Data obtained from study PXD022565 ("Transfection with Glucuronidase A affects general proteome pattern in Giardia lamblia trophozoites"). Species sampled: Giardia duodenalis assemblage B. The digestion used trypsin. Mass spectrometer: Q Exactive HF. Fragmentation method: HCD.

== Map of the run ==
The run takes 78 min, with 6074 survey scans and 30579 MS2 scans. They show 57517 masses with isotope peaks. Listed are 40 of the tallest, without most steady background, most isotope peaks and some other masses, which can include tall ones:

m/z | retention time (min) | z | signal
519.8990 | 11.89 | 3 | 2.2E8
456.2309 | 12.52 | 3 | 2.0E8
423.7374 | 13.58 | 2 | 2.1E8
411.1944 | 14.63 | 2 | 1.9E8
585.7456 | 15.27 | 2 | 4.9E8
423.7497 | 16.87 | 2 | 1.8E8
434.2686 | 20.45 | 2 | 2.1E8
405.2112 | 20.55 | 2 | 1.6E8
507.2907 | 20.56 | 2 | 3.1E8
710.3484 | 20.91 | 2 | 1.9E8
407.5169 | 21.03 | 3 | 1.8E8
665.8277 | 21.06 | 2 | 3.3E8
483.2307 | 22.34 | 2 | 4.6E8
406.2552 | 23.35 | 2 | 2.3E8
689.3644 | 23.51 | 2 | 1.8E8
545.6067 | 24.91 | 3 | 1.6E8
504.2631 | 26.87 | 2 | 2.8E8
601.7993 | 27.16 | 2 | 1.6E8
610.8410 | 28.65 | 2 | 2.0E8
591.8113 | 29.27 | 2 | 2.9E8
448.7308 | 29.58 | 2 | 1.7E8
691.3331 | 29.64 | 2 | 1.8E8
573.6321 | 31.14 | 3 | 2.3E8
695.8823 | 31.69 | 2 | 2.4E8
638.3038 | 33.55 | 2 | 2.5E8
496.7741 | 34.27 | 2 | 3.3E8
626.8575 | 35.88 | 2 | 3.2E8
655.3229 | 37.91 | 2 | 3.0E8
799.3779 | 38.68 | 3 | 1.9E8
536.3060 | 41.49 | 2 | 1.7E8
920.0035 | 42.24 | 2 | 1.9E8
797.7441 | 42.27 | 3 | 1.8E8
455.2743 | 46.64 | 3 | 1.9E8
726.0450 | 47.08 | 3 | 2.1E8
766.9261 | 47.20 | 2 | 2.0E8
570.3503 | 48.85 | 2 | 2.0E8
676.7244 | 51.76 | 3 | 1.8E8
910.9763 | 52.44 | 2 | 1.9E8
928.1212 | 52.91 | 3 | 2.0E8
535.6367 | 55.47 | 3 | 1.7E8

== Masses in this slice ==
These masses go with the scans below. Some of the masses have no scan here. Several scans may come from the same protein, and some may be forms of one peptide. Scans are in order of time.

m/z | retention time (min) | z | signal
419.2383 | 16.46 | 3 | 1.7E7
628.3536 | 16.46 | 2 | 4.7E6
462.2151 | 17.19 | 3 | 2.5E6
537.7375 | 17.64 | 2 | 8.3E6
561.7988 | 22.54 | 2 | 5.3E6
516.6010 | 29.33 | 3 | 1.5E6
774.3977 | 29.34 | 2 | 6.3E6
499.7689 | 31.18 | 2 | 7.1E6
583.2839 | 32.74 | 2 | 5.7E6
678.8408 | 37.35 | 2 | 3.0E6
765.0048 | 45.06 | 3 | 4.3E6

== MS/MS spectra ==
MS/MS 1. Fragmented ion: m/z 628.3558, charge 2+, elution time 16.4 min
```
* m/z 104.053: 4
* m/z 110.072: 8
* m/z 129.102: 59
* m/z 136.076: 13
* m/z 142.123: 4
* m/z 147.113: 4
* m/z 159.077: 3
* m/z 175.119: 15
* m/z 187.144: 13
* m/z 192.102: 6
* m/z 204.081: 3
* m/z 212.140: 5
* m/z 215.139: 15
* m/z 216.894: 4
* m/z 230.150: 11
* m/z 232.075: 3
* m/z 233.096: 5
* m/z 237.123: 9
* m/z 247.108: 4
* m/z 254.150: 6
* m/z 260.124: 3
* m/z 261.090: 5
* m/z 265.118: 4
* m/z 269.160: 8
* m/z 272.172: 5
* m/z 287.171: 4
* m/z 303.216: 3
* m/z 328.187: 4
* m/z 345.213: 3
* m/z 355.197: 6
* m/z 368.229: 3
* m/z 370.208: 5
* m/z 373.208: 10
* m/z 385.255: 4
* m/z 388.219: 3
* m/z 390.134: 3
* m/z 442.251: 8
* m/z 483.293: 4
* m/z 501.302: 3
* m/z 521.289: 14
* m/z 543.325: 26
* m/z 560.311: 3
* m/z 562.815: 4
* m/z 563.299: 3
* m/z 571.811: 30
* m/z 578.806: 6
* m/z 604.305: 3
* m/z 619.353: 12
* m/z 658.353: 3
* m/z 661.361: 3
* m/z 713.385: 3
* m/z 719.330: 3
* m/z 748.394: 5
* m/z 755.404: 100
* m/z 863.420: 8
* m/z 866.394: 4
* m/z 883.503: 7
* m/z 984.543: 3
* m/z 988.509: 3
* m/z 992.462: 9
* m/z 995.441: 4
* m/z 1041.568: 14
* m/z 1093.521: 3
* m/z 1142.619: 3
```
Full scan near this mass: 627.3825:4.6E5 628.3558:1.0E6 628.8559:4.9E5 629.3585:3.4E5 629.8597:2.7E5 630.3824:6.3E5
Suggested sequence: ITGTKPDGTPIR [confident, 99%]
Ions assigned:
m/z 159.077: int(TG)
m/z 175.119: y1
m/z 187.144: a2
m/z 212.140: int(TK-H2O)
m/z 215.139: b2
m/z 230.150: int(TK)
m/z 254.150: b3-H2O
m/z 260.124: int(TGT)
m/z 269.160: int(GTK-H2O)
m/z 287.171: int(GTK)
m/z 345.213: a4
m/z 355.197: b4-H2O
m/z 368.229: y3-NH3
m/z 373.208: b4
m/z 385.255: y3
m/z 388.219: int(TGTK)
m/z 442.251: y8^2+
m/z 483.293: b5-H2O
m/z 501.302: b5
m/z 521.289: y10^2+
m/z 543.325: y5
m/z 563.299: y11-NH3^2+
m/z 571.811: y11^2+
m/z 619.353: precursor-H2O^2+
m/z 658.353: y6
m/z 713.385: b7
m/z 755.404: y7
m/z 883.503: y8
m/z 984.543: y9
m/z 1041.568: y10
m/z 1142.619: y11

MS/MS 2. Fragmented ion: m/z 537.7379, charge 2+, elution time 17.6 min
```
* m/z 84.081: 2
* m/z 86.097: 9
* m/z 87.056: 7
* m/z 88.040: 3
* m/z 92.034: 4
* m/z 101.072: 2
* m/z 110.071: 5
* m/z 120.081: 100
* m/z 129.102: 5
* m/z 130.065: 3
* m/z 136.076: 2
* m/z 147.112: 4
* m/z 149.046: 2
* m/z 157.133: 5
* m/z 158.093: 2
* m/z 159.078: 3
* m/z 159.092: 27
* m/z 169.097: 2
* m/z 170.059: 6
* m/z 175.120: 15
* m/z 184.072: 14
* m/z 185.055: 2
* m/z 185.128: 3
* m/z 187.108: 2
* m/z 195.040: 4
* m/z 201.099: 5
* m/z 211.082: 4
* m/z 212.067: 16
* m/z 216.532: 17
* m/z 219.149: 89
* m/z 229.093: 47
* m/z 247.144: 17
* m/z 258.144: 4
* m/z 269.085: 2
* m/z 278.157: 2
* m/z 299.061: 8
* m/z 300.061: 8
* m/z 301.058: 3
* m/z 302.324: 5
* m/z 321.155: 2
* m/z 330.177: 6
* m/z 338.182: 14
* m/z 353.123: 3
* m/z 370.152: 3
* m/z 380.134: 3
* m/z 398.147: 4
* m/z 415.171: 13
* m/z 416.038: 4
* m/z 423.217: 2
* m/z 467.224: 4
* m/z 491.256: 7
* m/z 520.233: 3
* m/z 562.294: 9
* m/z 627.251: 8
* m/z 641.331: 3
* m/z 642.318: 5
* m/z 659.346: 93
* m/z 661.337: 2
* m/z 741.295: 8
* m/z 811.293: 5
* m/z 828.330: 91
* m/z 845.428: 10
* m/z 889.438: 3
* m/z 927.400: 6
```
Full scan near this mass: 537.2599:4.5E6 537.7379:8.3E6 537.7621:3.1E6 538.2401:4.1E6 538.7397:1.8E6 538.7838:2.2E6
Suggested sequence: FVSNC[Carbamidomethyl]EYR [confident, 99%]
Ions assigned:
m/z 87.056: Imm-N
m/z 120.081: Imm-F
m/z 136.076: Imm-Y
m/z 158.093: y1-NH3
m/z 169.097: int(VS-H2O)
m/z 175.120: y1
m/z 187.108: int(VS)
m/z 219.149: a2
m/z 247.144: b2
m/z 321.155: y2-NH3
m/z 338.182: y2
m/z 467.224: y3
m/z 627.251: y4
m/z 741.295: y5
m/z 828.330: y6
m/z 927.400: y7
Apparently also in the isolation window: NNWPASTQR, charge 2, m/z 537.26; its peaks: b2 229.093, b3 415.171, y4 491.256, y5 562.294, y6 659.346, y7 845.428

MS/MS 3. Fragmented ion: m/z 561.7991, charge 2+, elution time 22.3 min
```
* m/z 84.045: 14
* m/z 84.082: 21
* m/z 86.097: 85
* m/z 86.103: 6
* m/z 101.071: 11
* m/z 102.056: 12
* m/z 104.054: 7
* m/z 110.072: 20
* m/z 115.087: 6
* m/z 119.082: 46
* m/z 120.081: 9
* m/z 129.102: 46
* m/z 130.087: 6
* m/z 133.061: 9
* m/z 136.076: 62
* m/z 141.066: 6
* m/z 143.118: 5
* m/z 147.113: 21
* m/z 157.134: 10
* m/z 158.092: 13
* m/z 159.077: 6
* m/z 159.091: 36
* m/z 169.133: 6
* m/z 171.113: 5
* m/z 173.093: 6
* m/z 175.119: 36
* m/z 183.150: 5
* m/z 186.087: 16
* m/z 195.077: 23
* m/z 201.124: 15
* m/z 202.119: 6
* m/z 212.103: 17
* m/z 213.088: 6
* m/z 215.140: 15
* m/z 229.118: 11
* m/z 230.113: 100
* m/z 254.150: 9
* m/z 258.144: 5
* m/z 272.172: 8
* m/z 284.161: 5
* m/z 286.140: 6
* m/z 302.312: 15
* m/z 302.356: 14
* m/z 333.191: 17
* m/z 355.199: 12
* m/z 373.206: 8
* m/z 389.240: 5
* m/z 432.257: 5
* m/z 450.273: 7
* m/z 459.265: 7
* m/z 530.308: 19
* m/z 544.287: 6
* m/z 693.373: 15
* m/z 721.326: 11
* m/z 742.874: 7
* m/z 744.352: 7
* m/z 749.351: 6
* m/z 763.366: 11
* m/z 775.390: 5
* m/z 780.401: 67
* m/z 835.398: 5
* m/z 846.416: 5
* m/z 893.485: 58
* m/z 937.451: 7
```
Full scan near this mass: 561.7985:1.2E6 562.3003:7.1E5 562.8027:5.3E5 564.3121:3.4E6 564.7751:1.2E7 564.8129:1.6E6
Suggested sequence: TQISYAANVR [confident, 99%]
Ions assigned:
m/z 84.045: Imm-Q-NH3
m/z 86.097: Imm-L/I
m/z 101.071: Imm-Q
m/z 136.076: Imm-Y
m/z 158.092: y1-NH3
m/z 175.119: y1
m/z 186.087: int(AN)
m/z 201.124: int(IS)
m/z 202.119: a2
m/z 212.103: b2-H2O
m/z 213.088: b2-NH3
m/z 230.113: b2
m/z 459.265: y4
m/z 530.308: y5
m/z 693.373: y6
m/z 763.366: y7-NH3
m/z 780.401: y7
m/z 893.485: y8

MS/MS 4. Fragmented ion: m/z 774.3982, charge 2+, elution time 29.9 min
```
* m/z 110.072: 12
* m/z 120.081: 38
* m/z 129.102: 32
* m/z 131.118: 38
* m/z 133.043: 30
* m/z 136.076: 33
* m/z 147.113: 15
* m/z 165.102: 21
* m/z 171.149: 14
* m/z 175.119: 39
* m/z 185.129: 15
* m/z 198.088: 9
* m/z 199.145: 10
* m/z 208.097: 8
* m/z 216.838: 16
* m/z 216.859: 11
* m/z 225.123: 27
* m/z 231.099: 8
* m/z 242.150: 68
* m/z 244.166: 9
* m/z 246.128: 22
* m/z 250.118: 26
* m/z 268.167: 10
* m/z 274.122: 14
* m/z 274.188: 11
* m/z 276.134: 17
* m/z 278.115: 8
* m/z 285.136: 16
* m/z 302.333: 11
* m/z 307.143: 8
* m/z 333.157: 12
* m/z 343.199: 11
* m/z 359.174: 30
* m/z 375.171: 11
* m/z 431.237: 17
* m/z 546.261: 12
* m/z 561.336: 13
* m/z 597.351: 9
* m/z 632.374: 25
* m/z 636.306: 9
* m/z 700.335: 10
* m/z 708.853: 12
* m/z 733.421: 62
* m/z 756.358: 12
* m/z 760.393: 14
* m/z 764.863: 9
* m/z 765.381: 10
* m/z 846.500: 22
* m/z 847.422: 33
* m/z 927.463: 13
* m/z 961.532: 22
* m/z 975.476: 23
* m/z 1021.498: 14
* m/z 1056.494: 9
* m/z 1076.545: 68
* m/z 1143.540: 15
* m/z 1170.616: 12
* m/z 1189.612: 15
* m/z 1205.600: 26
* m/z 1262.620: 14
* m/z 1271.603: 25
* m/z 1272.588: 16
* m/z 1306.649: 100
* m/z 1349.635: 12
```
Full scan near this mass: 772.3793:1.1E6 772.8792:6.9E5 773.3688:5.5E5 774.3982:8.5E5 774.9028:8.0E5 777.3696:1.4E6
Suggested sequence: IQTEDDITASTVVR [confident, 99%]
Ions assigned:
m/z 175.119: y1
m/z 225.123: b2-NH3
m/z 231.099: int(TE)
m/z 242.150: b2
m/z 274.188: y2
m/z 343.199: b3
m/z 561.336: y5
m/z 632.374: y6
m/z 708.853: y13-H2O^2+
m/z 733.421: y7
m/z 846.500: y8
m/z 961.532: y9
m/z 1056.494: b10-H2O
m/z 1205.600: y11
m/z 1306.649: y12
Apparently also in the isolation window: VVC[Carbamidomethyl]LTQSTIDANAR, charge 2, m/z 774.40; its peaks: b2 199.145, b3 359.174, y4 431.237, y5 546.261, y7 760.393, y8 847.422, y11 1189.612

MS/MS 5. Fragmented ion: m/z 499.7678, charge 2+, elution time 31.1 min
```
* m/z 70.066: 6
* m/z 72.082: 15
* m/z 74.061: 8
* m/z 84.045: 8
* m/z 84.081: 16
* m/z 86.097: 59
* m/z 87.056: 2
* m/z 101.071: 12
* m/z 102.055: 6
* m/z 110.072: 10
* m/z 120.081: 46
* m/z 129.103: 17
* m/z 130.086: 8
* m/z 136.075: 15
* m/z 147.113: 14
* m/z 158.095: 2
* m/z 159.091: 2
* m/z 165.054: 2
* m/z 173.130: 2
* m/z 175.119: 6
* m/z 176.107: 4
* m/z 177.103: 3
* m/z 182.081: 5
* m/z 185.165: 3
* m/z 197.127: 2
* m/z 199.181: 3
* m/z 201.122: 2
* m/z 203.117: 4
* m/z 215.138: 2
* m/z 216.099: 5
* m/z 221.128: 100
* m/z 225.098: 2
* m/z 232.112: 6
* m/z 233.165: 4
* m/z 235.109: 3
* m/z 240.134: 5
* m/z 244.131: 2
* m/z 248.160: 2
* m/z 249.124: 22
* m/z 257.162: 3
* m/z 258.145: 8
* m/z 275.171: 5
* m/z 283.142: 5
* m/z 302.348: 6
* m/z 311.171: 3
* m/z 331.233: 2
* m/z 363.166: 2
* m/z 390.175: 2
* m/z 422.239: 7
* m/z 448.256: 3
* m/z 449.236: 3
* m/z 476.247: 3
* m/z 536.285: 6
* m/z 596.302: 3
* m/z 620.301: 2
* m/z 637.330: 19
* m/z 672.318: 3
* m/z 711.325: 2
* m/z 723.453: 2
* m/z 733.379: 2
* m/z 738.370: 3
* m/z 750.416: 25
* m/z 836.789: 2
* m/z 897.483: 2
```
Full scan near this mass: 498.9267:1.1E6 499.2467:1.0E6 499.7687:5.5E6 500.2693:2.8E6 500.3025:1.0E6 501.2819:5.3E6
Suggested sequence: TFITNFQK [confident, 99%]
Ions assigned:
m/z 74.061: a1
m/z 84.045: Imm-Q-NH3
m/z 84.081: Imm-K-NH3
m/z 86.097: Imm-L/I
m/z 87.056: Imm-N
m/z 101.071: Imm-Q
m/z 120.081: Imm-F
m/z 129.103: y1-H2O
m/z 130.086: y1-NH3
m/z 147.113: y1
m/z 197.127: int(IT-H2O)
m/z 215.138: int(IT)
m/z 216.099: int(TN)
m/z 221.128: a2
m/z 249.124: b2
m/z 257.162: y2-H2O
m/z 258.145: y2-NH3
m/z 275.171: y2
m/z 363.166: int(TNF)
m/z 390.175: int(NFQ)
m/z 422.239: y3
m/z 476.247: int(FITN)
m/z 536.285: y4
m/z 620.301: y5-NH3
m/z 637.330: y5
m/z 750.416: y6
m/z 897.483: y7

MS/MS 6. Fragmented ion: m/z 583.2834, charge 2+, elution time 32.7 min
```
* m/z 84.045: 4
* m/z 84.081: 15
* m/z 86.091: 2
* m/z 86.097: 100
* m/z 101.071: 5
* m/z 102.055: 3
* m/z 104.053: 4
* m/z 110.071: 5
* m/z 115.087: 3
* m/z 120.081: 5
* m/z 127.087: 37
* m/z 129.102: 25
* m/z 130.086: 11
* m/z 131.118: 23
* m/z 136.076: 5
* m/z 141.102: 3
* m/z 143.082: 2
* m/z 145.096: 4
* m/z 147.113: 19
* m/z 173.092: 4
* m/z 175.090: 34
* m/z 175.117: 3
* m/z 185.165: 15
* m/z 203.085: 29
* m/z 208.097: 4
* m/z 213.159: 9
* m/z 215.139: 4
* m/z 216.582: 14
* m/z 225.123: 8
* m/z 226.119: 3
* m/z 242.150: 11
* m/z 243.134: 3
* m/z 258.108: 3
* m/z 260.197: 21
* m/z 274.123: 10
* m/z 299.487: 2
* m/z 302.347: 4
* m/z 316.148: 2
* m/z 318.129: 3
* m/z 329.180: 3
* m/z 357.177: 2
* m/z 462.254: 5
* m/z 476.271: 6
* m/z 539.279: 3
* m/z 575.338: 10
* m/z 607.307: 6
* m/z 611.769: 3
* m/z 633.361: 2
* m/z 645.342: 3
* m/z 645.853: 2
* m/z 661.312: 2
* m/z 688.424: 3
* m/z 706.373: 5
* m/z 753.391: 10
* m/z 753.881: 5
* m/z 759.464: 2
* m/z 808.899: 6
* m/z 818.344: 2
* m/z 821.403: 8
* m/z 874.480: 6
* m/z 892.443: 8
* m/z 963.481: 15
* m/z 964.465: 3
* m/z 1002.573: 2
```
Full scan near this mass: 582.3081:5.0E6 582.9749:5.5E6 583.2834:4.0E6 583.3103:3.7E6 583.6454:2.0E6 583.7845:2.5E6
Suggested sequence: AMAADVMSLEK [confident, 98%]
Ions assigned:
m/z 84.045: Imm-E-H2O
m/z 84.081: Imm-K-NH3
m/z 86.097: Imm-L/I
m/z 102.055: Imm-E
m/z 104.053: Imm-M
m/z 115.087: int(AA-CO)
m/z 129.102: y1-H2O
m/z 130.086: y1-NH3
m/z 143.082: int(AA)
m/z 147.113: y1
m/z 175.090: a2
m/z 203.085: b2
m/z 215.139: int(LE-CO)
m/z 225.123: int(LE-H2O)
m/z 243.134: int(LE)
m/z 258.108: int(AAD)
m/z 274.123: b3
m/z 357.177: int(AADV)
m/z 476.271: y4
m/z 607.307: y5
m/z 706.373: y6
m/z 821.403: y7
m/z 892.443: y8
m/z 963.481: y9
Apparently also in the isolation window: LQSETADKDAIISDLK, charge 3, m/z 582.97; its peaks: b2 242.150, y2 260.197, b3 329.180, y4 462.254, y5 575.338, y6 688.424, y7 759.464

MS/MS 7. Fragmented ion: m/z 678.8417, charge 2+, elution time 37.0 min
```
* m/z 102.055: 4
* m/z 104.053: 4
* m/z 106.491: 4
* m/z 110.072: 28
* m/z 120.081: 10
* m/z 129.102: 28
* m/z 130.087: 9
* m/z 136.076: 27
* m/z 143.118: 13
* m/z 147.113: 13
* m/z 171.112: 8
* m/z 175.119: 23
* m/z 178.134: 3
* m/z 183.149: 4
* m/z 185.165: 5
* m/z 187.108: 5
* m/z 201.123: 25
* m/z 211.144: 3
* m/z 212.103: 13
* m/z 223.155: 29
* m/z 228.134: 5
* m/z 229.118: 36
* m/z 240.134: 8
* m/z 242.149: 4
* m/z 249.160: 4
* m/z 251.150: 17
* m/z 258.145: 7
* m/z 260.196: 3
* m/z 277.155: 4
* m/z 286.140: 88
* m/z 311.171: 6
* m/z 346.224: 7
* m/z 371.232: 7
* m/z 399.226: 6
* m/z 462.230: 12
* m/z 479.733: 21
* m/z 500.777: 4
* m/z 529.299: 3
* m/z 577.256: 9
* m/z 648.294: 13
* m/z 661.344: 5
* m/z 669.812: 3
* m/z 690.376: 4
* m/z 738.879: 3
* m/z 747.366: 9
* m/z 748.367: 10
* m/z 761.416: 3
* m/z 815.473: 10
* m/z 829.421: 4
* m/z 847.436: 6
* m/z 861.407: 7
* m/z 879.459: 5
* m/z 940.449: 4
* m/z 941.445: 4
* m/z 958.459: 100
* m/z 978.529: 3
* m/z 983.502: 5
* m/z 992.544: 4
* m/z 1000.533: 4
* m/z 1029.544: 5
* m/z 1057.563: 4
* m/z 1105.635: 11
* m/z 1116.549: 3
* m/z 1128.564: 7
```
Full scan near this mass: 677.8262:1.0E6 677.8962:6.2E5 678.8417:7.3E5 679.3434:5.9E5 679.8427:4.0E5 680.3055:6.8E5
Suggested sequence: DLGLPNVADATDR [confident, 99%]
Ions assigned:
m/z 143.118: int(LG-CO)
m/z 171.112: int(LG)
m/z 175.119: y1
m/z 183.149: int(LP-CO)
m/z 201.123: a2
m/z 211.144: int(LP)
m/z 212.103: int(PN)
m/z 229.118: b2
m/z 258.145: a3
m/z 286.140: b3
m/z 311.171: int(PNV)
m/z 371.232: a4
m/z 399.226: b4
m/z 462.230: y4
m/z 479.733: y9^2+
m/z 577.256: y5
m/z 648.294: y6
m/z 747.366: y7
m/z 861.407: y8
m/z 940.449: y9-H2O
m/z 941.445: y9-H2O isotope
m/z 958.459: y9
m/z 1128.564: y11

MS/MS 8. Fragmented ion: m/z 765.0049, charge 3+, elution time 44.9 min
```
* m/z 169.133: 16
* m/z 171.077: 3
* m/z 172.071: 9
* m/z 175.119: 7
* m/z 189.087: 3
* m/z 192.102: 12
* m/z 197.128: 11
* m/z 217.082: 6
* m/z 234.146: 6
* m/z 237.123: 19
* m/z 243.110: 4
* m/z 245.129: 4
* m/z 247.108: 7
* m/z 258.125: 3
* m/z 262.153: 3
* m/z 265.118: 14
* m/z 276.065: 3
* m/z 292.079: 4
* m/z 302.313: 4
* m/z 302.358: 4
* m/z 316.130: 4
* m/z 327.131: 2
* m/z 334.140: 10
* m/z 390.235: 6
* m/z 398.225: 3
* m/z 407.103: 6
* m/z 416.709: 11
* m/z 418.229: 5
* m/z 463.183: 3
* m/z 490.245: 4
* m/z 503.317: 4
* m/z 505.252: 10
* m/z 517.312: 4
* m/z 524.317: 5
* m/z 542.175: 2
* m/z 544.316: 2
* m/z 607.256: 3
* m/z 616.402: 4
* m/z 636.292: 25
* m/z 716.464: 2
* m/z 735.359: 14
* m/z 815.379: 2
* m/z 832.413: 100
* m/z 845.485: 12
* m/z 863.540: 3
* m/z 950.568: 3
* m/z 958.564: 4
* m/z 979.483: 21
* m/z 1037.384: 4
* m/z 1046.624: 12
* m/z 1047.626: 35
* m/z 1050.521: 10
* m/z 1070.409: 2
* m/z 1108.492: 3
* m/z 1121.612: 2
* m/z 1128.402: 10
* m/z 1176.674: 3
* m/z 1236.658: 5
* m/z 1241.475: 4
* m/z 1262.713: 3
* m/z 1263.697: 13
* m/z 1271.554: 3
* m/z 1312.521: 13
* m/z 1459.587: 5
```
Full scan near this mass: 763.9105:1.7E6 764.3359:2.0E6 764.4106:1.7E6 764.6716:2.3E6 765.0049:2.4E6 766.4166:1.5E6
Suggested sequence: GNAEEEHSGGC[Carbamidomethyl]LAFPVMSWGR selected as M+2 [confident, 99%]
Ions assigned:
m/z 169.133: int(PV-CO)
m/z 172.071: b2
m/z 175.119: y1
m/z 197.128: int(PV)
m/z 243.110: b3
m/z 245.129: int(FP)
m/z 416.709: y7^2+
m/z 490.245: y8^2+
m/z 505.252: y4
m/z 636.292: y5
m/z 735.359: y6
m/z 815.379: y7-NH3
m/z 832.413: y7
m/z 979.483: y8
m/z 1050.521: y9
m/z 1108.492: y20-H2O^2+
m/z 1128.402: b11
m/z 1241.475: b12
m/z 1312.521: b13
m/z 1459.587: b14

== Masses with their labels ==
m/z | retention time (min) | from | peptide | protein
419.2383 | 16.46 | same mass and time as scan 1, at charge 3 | ITGTKPDGTPIR | PPi-type phosphoenolpyruvate carboxykinase lobe 2 domain-containing protein (A0A132NXJ2)
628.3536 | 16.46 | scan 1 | ITGTKPDGTPIR | PPi-type phosphoenolpyruvate carboxykinase lobe 2 domain-containing protein (A0A132NXJ2)
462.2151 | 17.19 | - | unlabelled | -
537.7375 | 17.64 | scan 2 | FVSNC[Carbamidomethyl]EYR | PPi-type phosphoenolpyruvate carboxykinase lobe 2 domain-containing protein (A0A132NXJ2)
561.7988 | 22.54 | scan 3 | TQISYAANVR | PPi-type phosphoenolpyruvate carboxykinase lobe 2 domain-containing protein (A0A132NXJ2)
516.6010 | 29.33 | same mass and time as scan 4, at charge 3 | IQTEDDITASTVVR | PPi-type phosphoenolpyruvate carboxykinase lobe 2 domain-containing protein (A0A132NXJ2)
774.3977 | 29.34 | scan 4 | IQTEDDITASTVVR | PPi-type phosphoenolpyruvate carboxykinase lobe 2 domain-containing protein (A0A132NXJ2)
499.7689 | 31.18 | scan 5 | TFITNFQK | PPi-type phosphoenolpyruvate carboxykinase lobe 2 domain-containing protein (A0A132NXJ2)
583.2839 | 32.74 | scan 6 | AMAADVMSLEK | PPi-type phosphoenolpyruvate carboxykinase lobe 2 domain-containing protein (A0A132NXJ2)
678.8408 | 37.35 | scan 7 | DLGLPNVADATDR | PPi-type phosphoenolpyruvate carboxykinase lobe 2 domain-containing protein (A0A132NXJ2)
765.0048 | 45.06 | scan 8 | GNAEEEHSGGC[Carbamidomethyl]LAFPVMSWGR selected as M+2 | PPi-type phosphoenolpyruvate carboxykinase lobe 2 domain-containing protein (A0A132NXJ2)

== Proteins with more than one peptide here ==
- Scans 1, 2, 3, 4, 5, 6, 7 and 8: 8 peptides of PPi-type phosphoenolpyruvate carboxykinase lobe 2 domain-containing protein (QR46_1207, A0A132NXJ2). These scans cover residues 356-368, 418-448, 800-813, 851-858, 886-893, 901-911 and 942-953 of its 1330 residues.